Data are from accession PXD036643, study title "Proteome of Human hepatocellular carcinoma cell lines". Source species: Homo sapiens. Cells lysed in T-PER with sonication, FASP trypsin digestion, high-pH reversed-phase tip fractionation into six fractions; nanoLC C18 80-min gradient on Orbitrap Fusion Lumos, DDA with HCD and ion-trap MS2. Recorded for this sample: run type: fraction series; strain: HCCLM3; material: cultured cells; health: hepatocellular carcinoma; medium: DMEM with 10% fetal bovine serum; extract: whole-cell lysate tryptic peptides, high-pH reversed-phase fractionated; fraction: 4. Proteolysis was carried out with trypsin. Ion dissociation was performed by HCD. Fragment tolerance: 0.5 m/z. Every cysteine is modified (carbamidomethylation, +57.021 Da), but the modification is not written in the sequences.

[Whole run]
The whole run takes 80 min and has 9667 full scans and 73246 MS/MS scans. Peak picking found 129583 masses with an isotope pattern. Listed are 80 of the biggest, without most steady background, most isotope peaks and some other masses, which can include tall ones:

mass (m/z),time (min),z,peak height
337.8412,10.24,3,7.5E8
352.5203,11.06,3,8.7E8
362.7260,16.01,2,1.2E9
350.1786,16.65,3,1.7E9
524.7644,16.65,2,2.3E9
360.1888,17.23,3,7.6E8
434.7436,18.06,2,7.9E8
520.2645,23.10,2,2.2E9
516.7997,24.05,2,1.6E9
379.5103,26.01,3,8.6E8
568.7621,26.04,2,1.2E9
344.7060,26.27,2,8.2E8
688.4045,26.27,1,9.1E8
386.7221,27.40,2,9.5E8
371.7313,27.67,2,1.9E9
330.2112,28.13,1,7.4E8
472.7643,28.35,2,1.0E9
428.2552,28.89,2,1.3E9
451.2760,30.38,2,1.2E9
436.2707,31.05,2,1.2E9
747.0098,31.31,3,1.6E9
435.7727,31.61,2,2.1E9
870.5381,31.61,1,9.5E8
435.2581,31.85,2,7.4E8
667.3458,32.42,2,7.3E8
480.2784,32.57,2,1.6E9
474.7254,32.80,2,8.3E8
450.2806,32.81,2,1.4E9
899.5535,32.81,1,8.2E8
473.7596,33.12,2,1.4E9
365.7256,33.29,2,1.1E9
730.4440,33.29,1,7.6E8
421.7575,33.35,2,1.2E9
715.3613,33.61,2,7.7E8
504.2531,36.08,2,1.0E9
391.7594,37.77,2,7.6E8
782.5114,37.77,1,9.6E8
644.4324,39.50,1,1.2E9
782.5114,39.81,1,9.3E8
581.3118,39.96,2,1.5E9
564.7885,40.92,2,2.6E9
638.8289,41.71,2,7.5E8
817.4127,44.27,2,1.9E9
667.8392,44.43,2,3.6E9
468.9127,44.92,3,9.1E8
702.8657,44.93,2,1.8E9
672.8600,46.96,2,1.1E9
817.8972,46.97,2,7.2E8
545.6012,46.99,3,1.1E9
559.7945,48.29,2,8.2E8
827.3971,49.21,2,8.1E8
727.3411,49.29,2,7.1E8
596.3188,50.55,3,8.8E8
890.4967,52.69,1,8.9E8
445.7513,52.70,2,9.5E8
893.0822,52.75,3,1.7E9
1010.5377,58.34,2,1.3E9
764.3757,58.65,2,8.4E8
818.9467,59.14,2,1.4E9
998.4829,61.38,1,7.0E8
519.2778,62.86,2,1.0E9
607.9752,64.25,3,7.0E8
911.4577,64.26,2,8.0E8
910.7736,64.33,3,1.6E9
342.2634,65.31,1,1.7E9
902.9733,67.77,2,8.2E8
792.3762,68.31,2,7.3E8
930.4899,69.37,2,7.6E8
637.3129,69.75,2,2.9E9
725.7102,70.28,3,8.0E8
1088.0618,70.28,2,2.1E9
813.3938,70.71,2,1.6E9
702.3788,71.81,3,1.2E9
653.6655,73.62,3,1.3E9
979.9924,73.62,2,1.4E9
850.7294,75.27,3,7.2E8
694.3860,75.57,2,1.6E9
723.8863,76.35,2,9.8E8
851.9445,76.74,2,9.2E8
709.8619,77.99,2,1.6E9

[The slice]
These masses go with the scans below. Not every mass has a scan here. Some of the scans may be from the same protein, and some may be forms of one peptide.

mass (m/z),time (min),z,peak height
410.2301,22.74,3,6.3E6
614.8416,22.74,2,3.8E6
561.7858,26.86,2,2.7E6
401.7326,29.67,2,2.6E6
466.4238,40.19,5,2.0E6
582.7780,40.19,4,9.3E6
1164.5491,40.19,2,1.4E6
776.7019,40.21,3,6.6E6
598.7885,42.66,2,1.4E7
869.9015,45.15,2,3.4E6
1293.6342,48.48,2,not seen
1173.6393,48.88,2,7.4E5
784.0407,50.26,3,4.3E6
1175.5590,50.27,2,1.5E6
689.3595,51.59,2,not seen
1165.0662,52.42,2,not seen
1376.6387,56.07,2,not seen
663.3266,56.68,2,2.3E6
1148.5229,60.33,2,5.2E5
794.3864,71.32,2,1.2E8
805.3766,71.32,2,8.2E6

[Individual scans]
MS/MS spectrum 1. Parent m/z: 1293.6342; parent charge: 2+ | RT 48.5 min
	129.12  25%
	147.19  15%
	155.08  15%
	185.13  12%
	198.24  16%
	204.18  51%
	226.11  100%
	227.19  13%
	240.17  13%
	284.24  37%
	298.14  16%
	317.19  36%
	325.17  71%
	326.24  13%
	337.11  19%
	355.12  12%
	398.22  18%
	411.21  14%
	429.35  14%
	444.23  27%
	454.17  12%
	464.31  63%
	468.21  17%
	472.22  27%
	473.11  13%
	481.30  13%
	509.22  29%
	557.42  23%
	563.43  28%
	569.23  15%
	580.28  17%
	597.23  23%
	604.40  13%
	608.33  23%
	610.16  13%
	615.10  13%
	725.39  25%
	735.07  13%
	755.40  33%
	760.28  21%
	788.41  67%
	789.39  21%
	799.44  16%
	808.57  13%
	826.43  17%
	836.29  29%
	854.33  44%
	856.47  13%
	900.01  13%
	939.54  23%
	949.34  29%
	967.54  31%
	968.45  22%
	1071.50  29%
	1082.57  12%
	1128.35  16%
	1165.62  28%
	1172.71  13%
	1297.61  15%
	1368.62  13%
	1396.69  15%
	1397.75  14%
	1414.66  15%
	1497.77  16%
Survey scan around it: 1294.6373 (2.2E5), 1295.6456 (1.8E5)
Interpretation: EKIEGCHICTSVTPGEPQVFLGK (0.99)
Source protein: Kinesin-like protein KIF21A (KIF21A, Q7Z4S6)
Annotated peaks: y7+ (788.41) | y4+ (464.31) | y2+ (204.18) | b7+ (854.33) | y3+ (317.19) | b8+ (967.54) | b7-H2O+ (836.29) | b8-H2O+ (949.34) | y10+ (1071.50) | y5+ (563.43) | a4+ (472.22) | y1-H2O+ (129.12) | a8+ (939.54) | b5+ (557.42) | b8+ 13C (968.45) | y7+ 13C (789.39) | a7+ (826.43) | b13-H2O+ (1497.77) | b12+ (1414.66) | b11-H2O+ (1297.61) | b12-H2O+ (1396.69) | y1+ (147.19) | b12-H2O+ 13C (1397.75) | b2-H2O+ (240.17) | y11+ (1172.71)

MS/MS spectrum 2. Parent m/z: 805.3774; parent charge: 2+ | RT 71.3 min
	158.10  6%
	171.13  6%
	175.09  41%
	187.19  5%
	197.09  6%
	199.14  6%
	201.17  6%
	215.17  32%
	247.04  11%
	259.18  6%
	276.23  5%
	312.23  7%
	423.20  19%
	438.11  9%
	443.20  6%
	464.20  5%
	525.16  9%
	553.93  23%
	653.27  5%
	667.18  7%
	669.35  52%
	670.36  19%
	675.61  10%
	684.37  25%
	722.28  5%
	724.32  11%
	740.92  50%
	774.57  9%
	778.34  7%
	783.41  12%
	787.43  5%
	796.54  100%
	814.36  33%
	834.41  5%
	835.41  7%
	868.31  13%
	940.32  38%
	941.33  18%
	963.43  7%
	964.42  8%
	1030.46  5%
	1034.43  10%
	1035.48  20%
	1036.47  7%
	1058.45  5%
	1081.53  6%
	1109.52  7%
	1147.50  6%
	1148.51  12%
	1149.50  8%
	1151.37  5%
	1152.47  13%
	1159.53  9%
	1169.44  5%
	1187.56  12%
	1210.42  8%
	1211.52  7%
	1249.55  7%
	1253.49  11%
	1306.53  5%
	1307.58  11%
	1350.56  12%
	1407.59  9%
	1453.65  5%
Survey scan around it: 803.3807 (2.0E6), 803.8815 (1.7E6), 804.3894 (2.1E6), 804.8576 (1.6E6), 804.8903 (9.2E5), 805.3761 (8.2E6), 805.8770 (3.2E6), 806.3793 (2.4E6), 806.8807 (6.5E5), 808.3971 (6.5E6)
Interpretation: ELPTAFDYVEFTR and a sodium ion in place of a proton (+21.982 Da), position not fixed by the fragments (0.90)
Source protein: Spectrin alpha chain, non-erythrocytic 1 (SPTAN1, Q13813)
Annotated peaks: parent-H2O++ (796.54) | y12++ (740.92) | y1+ (175.09) | y6+ (814.36) | a2+ (215.17) | y11++ (684.37) | y3+ or b4-H2O+ (423.20) | y9-NH3+ (1152.47) | y11-NH3+ (1350.56) | b10+ (1187.56) | y10-NH3+ (1253.49) | a12+ (1407.59) | a10+ (1159.53) | b7-H2O+ (778.34) | a3+ (312.23) | y8-NH3+ (1081.53) | y2-NH3+ (259.18) | y1-NH3+ (158.10) | a11+ (1306.53) | y2+ (276.23) | b9+ (1058.45) | a9+ (1030.46)

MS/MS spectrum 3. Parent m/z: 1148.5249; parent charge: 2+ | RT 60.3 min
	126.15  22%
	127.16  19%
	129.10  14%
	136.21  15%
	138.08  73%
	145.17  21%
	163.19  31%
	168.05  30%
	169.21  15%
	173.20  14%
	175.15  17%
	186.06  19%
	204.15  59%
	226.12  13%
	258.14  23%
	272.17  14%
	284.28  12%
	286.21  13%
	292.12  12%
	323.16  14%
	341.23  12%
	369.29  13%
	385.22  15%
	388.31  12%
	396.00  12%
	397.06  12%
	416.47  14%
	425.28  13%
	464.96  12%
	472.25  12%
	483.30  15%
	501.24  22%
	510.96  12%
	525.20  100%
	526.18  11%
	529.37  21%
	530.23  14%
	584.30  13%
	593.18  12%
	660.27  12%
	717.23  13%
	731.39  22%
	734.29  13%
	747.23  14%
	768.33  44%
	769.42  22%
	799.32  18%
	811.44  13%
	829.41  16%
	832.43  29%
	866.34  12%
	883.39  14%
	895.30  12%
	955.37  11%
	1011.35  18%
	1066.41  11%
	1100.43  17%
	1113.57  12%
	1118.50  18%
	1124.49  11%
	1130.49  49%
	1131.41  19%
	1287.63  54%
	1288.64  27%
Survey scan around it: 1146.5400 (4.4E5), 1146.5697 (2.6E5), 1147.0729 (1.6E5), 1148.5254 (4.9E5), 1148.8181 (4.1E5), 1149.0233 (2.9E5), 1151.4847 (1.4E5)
Interpretation: DKDGLMYWYQLDQDHNVR (0.99)
Source protein: Remodeling and spacing factor 1 (RSF1, Q96T23)
Annotated peaks: y4+ (525.20) | y10+ (1287.63) | y6+ (768.33) | y10+ 13C (1288.64) | y6+ 13C (769.42) | a5+ (501.24) | b5+ (529.37) | y1+ (175.15) | imm. Y (136.21) | y7+ (883.39) | b2-H2O+ (226.12) | b6+ (660.27) | b3-H2O+ (341.23) | y7-NH3+ (866.34) | y3+ (388.31) | y9+ (1124.49) | y4+ 13C (526.18)

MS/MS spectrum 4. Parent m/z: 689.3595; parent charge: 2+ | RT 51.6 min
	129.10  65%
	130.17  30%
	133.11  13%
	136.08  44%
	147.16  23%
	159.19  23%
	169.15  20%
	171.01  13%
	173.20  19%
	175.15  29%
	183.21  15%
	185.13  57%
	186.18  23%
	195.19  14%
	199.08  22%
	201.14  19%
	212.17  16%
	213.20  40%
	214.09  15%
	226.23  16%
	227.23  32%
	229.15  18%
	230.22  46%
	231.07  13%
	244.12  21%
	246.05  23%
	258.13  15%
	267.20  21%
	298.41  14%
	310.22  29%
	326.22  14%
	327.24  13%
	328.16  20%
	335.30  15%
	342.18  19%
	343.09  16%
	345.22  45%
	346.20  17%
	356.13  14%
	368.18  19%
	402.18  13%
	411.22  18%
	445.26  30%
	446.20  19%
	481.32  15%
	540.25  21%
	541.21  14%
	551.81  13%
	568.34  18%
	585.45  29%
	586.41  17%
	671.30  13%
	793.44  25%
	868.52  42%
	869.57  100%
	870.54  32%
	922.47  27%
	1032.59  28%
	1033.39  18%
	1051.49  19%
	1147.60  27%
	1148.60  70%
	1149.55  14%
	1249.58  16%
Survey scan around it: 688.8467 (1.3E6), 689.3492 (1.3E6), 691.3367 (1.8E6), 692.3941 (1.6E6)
Interpretation: KTPEESWVVFR (0.99)
Source protein: Sorting nexin-16 (SNX16, P57768)
Annotated peaks: y9+ (1148.60) | b2+ (230.22) | b2-NH3+ (213.20) | y1+ (175.15) | b3-NH3+ (310.22) | b5+ (585.45) | y7+ (922.47) | y6+ (793.44) | imm. W (159.19) | y8+ (1051.49) | b5-NH3+ (568.34) | y10+ (1249.58) | b2-H2O+ (212.17) | y9+ 13C (1149.55) | b3+ (327.24)

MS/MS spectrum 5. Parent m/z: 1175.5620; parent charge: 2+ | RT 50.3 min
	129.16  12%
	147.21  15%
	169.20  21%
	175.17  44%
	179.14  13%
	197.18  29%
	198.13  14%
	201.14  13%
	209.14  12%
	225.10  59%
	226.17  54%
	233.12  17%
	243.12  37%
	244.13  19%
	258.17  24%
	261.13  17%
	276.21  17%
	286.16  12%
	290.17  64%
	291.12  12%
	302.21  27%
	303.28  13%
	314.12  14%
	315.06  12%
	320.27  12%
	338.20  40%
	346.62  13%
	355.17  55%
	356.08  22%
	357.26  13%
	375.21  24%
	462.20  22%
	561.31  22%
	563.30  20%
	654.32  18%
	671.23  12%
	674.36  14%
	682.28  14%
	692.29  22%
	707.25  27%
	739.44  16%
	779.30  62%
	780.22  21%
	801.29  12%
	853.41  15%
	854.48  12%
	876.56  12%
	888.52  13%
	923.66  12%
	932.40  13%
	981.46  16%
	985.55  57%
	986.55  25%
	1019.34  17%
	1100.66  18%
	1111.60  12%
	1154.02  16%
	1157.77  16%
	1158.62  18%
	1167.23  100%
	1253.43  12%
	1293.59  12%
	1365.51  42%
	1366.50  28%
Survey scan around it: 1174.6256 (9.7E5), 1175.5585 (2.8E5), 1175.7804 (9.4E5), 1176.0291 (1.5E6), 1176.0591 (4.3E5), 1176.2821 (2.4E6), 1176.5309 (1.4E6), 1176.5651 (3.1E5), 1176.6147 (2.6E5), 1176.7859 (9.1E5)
Interpretation: NQALNTDNYGHDLASVQALQR + a sodium ion in place of a proton (+21.982 Da) (site open) (0.90)
Source protein: Spectrin alpha chain, non-erythrocytic 1 (SPTAN1, Q13813)
Annotated peaks: b7+ (779.30) | b2-H2O+ (225.10) | y9+ (985.55) | y1+ (175.17) | b12+ (1365.51) | b2+ (243.12) | b12+ 13C (1366.50) | y9+ 13C (986.55) | b7+ 13C (780.22) | y10+ (1100.66) | b3+ (314.12) | b17++ (932.40) | y7+ (801.29) | a3+ or y2-NH3+ (286.16)

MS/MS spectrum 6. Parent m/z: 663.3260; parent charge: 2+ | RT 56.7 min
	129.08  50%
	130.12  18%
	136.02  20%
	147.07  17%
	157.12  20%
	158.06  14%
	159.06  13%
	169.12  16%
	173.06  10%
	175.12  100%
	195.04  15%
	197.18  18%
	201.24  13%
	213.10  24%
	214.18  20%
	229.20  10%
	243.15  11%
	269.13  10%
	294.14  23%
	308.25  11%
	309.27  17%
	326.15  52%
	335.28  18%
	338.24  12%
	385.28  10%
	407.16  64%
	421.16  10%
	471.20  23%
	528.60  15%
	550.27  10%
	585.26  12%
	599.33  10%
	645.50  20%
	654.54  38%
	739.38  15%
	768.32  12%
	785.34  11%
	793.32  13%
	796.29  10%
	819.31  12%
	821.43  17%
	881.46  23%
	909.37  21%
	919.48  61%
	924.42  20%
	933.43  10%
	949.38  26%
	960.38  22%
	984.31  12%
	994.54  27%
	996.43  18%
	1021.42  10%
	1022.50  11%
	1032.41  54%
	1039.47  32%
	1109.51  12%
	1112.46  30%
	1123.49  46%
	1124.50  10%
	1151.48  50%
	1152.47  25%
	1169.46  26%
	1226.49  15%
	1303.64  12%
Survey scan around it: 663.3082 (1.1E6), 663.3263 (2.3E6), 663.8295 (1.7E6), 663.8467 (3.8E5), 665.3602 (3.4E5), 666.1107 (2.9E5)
Interpretation: GVIDMGNSLIER with a sodium ion in place of a proton (+21.982 Da) (unlocalised) (0.90)
Source protein: Spectrin alpha chain, non-erythrocytic 1 (SPTAN1, Q13813)
Annotated peaks: y1+ (175.12) | b4+ (407.16) | y8+ (919.48) | b11+ (1151.48) | a2+ (129.08) | parent-H2O++ (654.54) | y10+ (1169.46) | b9+ (909.37) | b2+ (157.12) | y10++ (585.26) | a8+ (768.32) | b10+ (1022.50) | b8+ (796.29) | y5-H2O+ (599.33)

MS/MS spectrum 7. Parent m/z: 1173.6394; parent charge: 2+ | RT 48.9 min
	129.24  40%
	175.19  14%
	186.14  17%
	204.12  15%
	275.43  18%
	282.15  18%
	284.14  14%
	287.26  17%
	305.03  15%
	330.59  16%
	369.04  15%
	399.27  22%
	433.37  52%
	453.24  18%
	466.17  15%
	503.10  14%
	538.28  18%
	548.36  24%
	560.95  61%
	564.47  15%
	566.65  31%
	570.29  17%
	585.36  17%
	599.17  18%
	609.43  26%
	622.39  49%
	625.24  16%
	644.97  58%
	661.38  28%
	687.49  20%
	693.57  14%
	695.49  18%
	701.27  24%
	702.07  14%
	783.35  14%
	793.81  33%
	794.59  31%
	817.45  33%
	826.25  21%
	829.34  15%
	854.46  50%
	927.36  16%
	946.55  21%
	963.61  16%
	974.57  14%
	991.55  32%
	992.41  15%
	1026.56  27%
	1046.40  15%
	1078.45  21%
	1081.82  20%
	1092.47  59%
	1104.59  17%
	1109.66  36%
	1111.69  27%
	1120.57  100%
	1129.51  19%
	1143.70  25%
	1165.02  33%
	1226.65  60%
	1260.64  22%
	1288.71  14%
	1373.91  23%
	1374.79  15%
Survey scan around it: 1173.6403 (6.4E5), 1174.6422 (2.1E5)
Interpretation: RLEAELAAHEPAIQGVLDTGKK (0.99)
Source protein: Spectrin alpha chain, non-erythrocytic 1 (SPTAN1, Q13813)
Annotated peaks: b10+ (1120.57) | y12+ (1226.65) | b12++ (644.97) | y4+ (433.37) | b8+ (854.46) | a1+ or y1-H2O+ (129.24) | parent-H2O++ (1165.02) | y8+ (817.45) | b9+ (991.55) | y6+ (661.38) | y11-H2O+ (1111.69) | b11++ (609.43) | y5+ (548.36) | a12+ (1260.64) | b3+ (399.27) | y11+ (1129.51) | b4-NH3+ (453.24) | b5+ (599.17) | b6-NH3+ (695.49) | a9+ (963.61) | b9+ 13C (992.41) | b12+ (1288.71) | b7+ (783.35) | b9-NH3+ or y19++ (974.57)

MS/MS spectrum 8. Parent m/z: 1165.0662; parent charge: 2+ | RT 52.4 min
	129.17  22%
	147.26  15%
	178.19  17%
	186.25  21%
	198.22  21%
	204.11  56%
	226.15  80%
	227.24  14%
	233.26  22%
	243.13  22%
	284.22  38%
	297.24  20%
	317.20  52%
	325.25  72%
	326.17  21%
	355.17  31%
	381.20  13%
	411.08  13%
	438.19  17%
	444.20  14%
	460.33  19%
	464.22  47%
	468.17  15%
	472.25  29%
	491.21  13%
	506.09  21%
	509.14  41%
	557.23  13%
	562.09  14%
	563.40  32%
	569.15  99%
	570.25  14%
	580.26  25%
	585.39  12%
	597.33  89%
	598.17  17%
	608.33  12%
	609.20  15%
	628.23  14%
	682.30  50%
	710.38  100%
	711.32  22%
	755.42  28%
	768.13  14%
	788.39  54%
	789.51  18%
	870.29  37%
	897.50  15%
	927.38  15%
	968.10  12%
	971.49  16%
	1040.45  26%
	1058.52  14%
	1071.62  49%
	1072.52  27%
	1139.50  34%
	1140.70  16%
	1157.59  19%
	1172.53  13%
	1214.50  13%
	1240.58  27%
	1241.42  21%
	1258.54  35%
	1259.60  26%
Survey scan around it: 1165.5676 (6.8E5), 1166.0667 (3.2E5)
Against scan 1, the neutral mass is about 257.14 Da lighter. The peaks in common include that scan's y1+, y2+, y3+, y4+, y5+, y7+, y10+ and y11+. Moved by the same mass: scan 1's b7+ to 597.33 (b5+ here), b8+ to 710.38 (b6+ here), b12+ to 1157.59 (b10+ here).
Interpretation: IEGCHICTSVTPGEPQVFLGK (0.99)
Source protein: Kinesin-like protein KIF21A (KIF21A, Q7Z4S6)
Annotated peaks: b6+ (710.38) | a5+ (569.15) | b5+ (597.33) | y2+ (204.11) | y7+ (788.39) | y3+ (317.20) | a6+ (682.30) | y10+ (1071.62) | y4+ (464.22) | b7+ (870.29) | b11+ (1258.54) | b10-H2O+ (1139.50) | y5+ (563.40) | b11-H2O+ (1240.58) | y10+ 13C (1072.52) | b11+ 13C (1259.60) | b9-H2O+ (1040.45) | y1-H2O+ (129.17) | b6+ 13C (711.32) | b2+ (243.13) | b11-H2O+ 13C (1241.42) | y2-H2O+ (186.25) | b10+ (1157.59) | b4+ (460.33) | y7+ 13C (789.51) | b5+ 13C (598.17) | b8+ (971.49) | b10-H2O+ 13C (1140.70) | y1+ (147.26) | b9+ (1058.52) | y11+ (1172.53)

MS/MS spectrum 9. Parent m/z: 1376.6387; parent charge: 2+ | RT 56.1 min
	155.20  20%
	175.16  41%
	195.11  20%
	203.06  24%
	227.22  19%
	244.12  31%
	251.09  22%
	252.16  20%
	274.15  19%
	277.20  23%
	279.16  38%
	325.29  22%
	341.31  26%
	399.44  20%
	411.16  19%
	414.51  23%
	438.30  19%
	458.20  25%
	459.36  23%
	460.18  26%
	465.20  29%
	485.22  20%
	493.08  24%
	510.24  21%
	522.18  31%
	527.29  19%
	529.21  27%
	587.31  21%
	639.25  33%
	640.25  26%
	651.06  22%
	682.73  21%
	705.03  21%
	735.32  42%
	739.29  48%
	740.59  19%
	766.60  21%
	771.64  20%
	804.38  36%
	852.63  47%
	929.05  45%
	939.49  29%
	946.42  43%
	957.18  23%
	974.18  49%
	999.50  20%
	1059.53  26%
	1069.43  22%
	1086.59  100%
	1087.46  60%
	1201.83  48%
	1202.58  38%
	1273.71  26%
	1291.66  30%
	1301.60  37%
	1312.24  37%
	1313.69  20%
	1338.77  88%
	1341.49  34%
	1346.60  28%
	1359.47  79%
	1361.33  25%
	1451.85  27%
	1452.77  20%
Interpretation: FMEENEGHIVDIHDFSLGSSPHVR (0.99)
Source protein: CD109 antigen (CD109, Q6YHK3)
Annotated peaks: y10+ (1086.59) | y12+ (1338.77) | y7+ (739.29) | y8+ (852.63) | a8+ (946.42) | y1+ (175.16) | b2+ (279.16) | b11+ (1301.60) | y9+ (939.49) | y13+ (1451.85) | a9+ (1059.53) | a2+ (251.09) | b9-H2O+ (1069.43) | y13+ 13C (1452.77) | y2+ (274.15) | y3+ (411.16)

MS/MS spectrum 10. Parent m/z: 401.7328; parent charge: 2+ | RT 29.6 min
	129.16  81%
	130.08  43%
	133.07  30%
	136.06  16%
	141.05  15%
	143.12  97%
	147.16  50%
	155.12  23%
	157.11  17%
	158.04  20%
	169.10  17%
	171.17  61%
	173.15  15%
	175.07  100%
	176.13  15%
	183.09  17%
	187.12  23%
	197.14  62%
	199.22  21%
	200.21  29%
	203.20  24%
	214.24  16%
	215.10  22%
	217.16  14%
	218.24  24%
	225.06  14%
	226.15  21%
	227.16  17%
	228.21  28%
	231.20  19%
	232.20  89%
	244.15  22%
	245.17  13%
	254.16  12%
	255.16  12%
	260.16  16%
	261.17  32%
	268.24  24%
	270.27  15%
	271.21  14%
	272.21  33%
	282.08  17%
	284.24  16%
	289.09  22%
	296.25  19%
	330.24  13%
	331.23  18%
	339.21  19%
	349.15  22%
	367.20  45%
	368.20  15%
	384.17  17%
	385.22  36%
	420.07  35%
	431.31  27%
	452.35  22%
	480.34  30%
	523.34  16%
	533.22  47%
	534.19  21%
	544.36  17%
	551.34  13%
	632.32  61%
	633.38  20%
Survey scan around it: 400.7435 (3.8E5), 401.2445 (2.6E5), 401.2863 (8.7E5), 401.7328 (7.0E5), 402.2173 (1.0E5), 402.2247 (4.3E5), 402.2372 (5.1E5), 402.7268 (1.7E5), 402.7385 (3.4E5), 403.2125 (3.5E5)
Interpretation: no peptide assigned

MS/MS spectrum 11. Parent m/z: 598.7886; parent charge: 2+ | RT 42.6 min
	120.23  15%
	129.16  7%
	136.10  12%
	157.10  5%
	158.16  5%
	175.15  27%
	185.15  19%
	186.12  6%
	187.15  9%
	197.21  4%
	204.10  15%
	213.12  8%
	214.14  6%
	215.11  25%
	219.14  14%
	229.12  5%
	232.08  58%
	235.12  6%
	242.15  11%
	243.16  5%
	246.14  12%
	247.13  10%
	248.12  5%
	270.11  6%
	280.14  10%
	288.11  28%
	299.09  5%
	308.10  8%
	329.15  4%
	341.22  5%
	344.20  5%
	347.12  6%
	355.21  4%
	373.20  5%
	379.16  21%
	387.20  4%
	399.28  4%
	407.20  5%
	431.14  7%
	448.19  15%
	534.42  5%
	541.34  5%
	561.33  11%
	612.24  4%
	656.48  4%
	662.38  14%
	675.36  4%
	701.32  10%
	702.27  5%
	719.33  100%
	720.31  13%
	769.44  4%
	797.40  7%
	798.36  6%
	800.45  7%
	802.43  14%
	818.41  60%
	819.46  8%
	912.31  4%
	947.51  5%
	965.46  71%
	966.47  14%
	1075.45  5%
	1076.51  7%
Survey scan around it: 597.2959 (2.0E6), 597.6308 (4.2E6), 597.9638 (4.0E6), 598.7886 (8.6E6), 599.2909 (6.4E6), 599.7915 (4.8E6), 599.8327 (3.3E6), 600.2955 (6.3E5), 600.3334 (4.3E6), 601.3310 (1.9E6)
Interpretation: ACFVGTITGDR (0.99)
Source protein: Phosphoribosylformylglycinamidine synthase (PFAS, O15067)
Annotated peaks: y7+ (719.33) | y9+ (965.46) | y8+ (818.41) | b2+ (232.08) | y1+ (175.15) | b3+ (379.16) | imm. F (120.23) | a2+ (204.10) | y4+ (448.19) | y6+ (662.38) | y9+ 13C (966.47) | y7+ 13C (720.31) | y5+ (561.33) | y7-H2O+ (701.32) | y8+ 13C (819.46) | y4-NH3+ (431.14) | y8-H2O+ (800.45) | y3+ (347.12) | y9-H2O+ (947.51) | y1-NH3+ (158.16) | y1-H2O+ (157.10) | y3-H2O+ (329.15)

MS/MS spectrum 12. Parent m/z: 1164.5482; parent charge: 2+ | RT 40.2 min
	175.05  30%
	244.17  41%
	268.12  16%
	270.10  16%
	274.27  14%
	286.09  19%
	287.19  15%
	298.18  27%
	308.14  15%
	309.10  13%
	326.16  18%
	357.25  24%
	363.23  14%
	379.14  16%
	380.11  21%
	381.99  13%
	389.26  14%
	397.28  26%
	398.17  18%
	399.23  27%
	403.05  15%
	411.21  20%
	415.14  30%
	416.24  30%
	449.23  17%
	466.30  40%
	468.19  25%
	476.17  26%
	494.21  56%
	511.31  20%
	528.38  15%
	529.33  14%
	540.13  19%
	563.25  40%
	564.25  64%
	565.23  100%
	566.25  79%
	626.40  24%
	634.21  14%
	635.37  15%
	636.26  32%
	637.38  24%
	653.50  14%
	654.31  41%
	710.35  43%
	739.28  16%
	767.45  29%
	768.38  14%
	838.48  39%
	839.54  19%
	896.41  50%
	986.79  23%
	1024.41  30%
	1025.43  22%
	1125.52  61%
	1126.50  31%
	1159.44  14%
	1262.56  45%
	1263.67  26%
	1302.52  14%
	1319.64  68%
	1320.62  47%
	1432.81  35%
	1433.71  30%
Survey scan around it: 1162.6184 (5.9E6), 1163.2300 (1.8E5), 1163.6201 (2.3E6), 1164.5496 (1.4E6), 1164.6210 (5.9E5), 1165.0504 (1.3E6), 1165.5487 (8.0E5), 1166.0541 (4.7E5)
Interpretation: DAGLHCLELGHTGEAGPHAMVR (0.99)
Source protein: Phosphoribosylformylglycinamidine synthase (PFAS, O15067)
Annotated peaks: y13+ (1319.64) | y11+ (1125.52) | b5+ (494.21) | b8+ (896.41) | y13+ 13C (1320.62) | y12+ (1262.56) | y6+ (710.35) | b6+ (654.31) | b3+ (244.17) | y11++ (563.25) | a5+ (466.30) | y8+ (838.48) | y14+ (1432.81) | b6-H2O+ (636.26) | y11+ 13C (1126.50) | y14+ 13C (1433.71) | y1+ (175.05) | y10+ (1024.41) | y7+ or b7+ (767.45) | y12+ 13C (1263.67) | b5-H2O+ or y4+ (476.17) | b4+ (357.25) | y10+ 13C (1025.43) | y8+ 13C (839.54) | a7+ (739.28) | y2+ (274.27)

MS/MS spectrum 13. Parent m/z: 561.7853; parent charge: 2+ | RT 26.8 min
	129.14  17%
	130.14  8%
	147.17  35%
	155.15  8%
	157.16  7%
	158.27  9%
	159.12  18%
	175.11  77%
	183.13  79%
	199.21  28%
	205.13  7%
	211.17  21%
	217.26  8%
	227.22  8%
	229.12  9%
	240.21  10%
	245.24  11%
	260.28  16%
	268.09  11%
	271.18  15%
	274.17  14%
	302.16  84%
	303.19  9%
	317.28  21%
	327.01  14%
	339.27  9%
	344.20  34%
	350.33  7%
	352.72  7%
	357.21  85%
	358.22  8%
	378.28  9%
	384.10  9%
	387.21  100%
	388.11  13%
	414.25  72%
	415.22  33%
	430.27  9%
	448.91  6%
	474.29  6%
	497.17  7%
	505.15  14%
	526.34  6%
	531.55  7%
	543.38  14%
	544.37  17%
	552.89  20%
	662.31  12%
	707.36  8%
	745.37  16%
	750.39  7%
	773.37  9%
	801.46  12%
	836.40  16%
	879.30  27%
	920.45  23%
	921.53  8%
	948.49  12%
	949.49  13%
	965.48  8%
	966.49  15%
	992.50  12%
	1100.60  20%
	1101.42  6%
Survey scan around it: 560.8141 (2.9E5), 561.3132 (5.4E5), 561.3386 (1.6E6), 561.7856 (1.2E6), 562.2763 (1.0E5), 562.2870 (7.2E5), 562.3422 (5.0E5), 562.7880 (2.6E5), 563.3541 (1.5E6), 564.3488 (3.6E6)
Interpretation: LLEAQSHFR and a sodium ion in place of a proton (+21.982 Da), position not fixed by the fragments (0.90)
Source protein: Spectrin alpha chain, non-erythrocytic 1 (SPTAN1, Q13813)
Annotated peaks: y1+ (175.11) | a2+ (199.21) | y7-NH3+ (879.30) | parent-H2O++ (552.89) | y6+ (745.37) | y8++ (505.15) | b8+ (948.49) | y8-NH3+ (992.50) | b7+ (801.46) | b3+ (378.28) | b2+ (227.22) | a3+ (350.33) | y1-H2O+ (157.16) | y7++ (448.91)

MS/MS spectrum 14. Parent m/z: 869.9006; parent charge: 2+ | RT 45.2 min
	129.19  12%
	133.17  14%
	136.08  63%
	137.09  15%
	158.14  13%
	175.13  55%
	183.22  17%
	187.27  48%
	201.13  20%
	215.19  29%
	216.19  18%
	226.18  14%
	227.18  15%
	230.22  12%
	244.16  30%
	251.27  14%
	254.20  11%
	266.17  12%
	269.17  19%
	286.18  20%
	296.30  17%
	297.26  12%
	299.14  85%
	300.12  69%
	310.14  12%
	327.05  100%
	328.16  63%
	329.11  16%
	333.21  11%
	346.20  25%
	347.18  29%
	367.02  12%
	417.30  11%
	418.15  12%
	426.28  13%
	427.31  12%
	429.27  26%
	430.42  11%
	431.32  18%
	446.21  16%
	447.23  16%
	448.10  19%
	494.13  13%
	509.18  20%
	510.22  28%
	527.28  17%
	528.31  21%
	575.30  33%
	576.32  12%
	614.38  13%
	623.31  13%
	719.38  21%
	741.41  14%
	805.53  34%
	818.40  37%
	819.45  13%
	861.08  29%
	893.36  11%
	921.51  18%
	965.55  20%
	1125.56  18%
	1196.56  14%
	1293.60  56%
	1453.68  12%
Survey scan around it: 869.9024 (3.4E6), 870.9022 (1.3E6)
Against scan 11, this peptide measures about 542.22 Da heavier. Recurring here: scan 11's y1+, y3+, y4+, y7+, y8+ and y9+. Shifted by that mass: scan 11's b3+ to 921.51 (b7+ here).
Interpretation: ERCPACFVGTITGDR (0.99)
Source protein: Phosphoribosylformylglycinamidine synthase (PFAS, O15067)
Annotated peaks: y12+ (1293.60) | y1+ (175.13) | y8+ (818.40) | y14++ (805.53) | parent-H2O++ (861.08) | y3+ (347.18) | b3-NH3+ (429.27) | y7+ (719.38) | b2+ (286.18) | y9+ (965.55) | b2-NH3+ (269.17) | y4+ (448.10) | y10+ (1125.56) | b7+ (921.51) | b3+ (446.21) | y11+ (1196.56) | y1-NH3+ (158.14) | b5+ (614.38) | y8+ 13C (819.45) | a3+ (418.15) | y13+ (1453.68) | a7+ (893.36)

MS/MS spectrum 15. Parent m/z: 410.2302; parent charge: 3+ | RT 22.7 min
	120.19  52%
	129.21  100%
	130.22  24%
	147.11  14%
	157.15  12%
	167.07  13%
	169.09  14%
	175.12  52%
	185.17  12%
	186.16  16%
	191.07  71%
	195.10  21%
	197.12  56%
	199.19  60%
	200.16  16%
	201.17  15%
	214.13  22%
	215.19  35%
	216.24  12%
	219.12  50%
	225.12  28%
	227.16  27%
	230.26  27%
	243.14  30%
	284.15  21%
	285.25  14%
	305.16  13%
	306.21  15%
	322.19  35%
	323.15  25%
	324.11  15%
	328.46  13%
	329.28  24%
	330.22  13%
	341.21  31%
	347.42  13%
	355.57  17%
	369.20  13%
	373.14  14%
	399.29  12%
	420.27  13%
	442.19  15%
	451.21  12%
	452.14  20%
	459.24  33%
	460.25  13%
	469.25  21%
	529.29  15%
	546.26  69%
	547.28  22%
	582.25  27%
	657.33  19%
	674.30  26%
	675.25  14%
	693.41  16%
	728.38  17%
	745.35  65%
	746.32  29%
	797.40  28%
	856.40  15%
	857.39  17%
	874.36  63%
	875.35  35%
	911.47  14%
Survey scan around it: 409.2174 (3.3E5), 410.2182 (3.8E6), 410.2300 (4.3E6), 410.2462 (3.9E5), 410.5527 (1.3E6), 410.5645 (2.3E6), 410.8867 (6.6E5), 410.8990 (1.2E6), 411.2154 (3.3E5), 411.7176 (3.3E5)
Interpretation: KLLEAQSHFR (0.99)
Source protein: Spectrin alpha chain, non-erythrocytic 1 (SPTAN1, Q13813)
Annotated peaks: y4+ (546.26) | y6+ (745.35) | y7+ (874.36) | y1+ (175.12) | imm. F (120.19) | y2+ (322.19) | y7+ 13C (875.35) | y3+ (459.24) | y6+ 13C (746.32) | b2-NH3+ (225.12) | y3++ (230.26) | y5+ (674.30) | a2+ (214.13) | y4+ 13C (547.28) | y5-NH3+ (657.33) | y7-NH3+ (857.39) | y6-NH3+ (728.38) | y3-NH3+ (442.19) | y6++ (373.14) | y5+ 13C (675.25) | y3+ 13C (460.25) | y2-NH3+ (305.16)

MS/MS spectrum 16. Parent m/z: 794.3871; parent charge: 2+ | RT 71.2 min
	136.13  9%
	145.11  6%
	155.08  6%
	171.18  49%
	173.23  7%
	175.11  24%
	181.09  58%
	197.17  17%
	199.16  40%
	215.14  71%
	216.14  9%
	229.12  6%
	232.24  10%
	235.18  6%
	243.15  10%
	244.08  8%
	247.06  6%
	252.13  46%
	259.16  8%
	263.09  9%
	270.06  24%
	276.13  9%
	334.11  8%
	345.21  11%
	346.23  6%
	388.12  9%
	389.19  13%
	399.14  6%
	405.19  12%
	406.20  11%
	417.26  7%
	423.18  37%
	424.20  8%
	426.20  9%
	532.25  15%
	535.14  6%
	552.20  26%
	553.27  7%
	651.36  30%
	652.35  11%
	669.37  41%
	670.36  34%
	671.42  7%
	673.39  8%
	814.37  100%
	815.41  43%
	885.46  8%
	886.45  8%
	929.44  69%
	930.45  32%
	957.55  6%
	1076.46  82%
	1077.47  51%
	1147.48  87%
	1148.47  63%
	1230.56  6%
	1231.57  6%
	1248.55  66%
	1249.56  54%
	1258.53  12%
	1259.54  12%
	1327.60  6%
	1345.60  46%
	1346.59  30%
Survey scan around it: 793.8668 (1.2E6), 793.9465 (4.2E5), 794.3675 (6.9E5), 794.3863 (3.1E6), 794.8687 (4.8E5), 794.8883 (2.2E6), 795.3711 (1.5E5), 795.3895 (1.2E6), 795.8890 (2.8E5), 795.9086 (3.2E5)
Against scan 2, the neutral mass is about 21.98 Da lighter. Shared peaks include that scan's y1+, y2+ and y6+. Moved by the same mass, divided by the ion's charge: scan 2's y11++ to 673.39.
Interpretation: ELPTAFDYVEFTR (0.99)
Source protein: Spectrin alpha chain, non-erythrocytic 1 (SPTAN1, Q13813)
Annotated peaks: y6+ (814.37) | y9+ (1147.48) | y8+ (1076.46) | a2+ (215.14) | y7+ (929.44) | y10+ (1248.55) | y9+ 13C (1148.47) | y10+ 13C (1249.56) | y8+ 13C (1077.47) | y11+ (1345.60) | y6+ 13C (815.41) | y3+ (423.18) | y7+ 13C (930.45) | y11+ 13C (1346.59) | y5+ (651.36) | y4+ (552.20) | y1+ (175.11) | y3-H2O+ (405.19) | y5+ 13C (652.35) | b2+ (243.15) | imm. Y (136.13) | y2+ (276.13) | y2-NH3+ (259.16) | y11++ (673.39) | y4+ 13C (553.27) | y4-NH3+ (535.14) | y10-H2O+ (1230.56) | y11-H2O+ (1327.60)

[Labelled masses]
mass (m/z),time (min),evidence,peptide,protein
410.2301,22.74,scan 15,KLLEAQSHFR,SPTAN1
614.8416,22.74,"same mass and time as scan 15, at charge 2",KLLEAQSHFR,SPTAN1
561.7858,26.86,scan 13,"LLEAQSHFR plus a sodium ion in place of a proton (+21.982 Da), site not determined",SPTAN1
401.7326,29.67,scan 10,unlabelled,-
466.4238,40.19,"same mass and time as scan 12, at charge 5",DAGLHCLELGHTGEAGPHAMVR,PFAS
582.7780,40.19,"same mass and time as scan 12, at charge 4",DAGLHCLELGHTGEAGPHAMVR,PFAS
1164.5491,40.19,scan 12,DAGLHCLELGHTGEAGPHAMVR,PFAS
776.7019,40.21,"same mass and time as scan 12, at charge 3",DAGLHCLELGHTGEAGPHAMVR,PFAS
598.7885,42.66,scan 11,ACFVGTITGDR,PFAS
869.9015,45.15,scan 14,ERCPACFVGTITGDR,PFAS
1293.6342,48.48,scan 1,EKIEGCHICTSVTPGEPQVFLGK,KIF21A
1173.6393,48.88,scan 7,RLEAELAAHEPAIQGVLDTGKK,SPTAN1
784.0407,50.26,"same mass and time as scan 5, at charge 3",NQALNTDNYGHDLASVQALQR with a sodium ion in place of a proton (+21.982 Da) (unlocalised),SPTAN1
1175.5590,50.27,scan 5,"NQALNTDNYGHDLASVQALQR and a sodium ion in place of a proton (+21.982 Da), position not fixed by the fragments",SPTAN1
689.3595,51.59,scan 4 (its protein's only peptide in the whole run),KTPEESWVVFR,SNX16 (rests on one peptide)
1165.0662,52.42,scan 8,IEGCHICTSVTPGEPQVFLGK,KIF21A
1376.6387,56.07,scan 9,FMEENEGHIVDIHDFSLGSSPHVR,CD109
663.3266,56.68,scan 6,"GVIDMGNSLIER plus a sodium ion in place of a proton (+21.982 Da), site not determined",SPTAN1
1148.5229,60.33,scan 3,DKDGLMYWYQLDQDHNVR,RSF1
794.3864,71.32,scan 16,ELPTAFDYVEFTR,SPTAN1
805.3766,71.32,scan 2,"ELPTAFDYVEFTR plus a sodium ion in place of a proton (+21.982 Da), site not determined",SPTAN1

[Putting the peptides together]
- Scans 1 and 8: 2 peptides of Kinesin-like protein KIF21A (KIF21A, Q7Z4S6). These scans cover residues 23-45 of its 1674 residues.
- Scans 2, 5, 6, 7, 13, 15 and 16: 6 peptides of Spectrin alpha chain, non-erythrocytic 1 (SPTAN1, Q13813). These scans cover residues 1253-1273, 1608-1619, 1808-1829, 2078-2087 and 2455-2467 of its 2472 residues.
- Scans 11, 12 and 14: 3 peptides of Phosphoribosylformylglycinamidine synthase (PFAS, O15067). These scans cover residues 582-596 and 970-991 of its 1338 residues.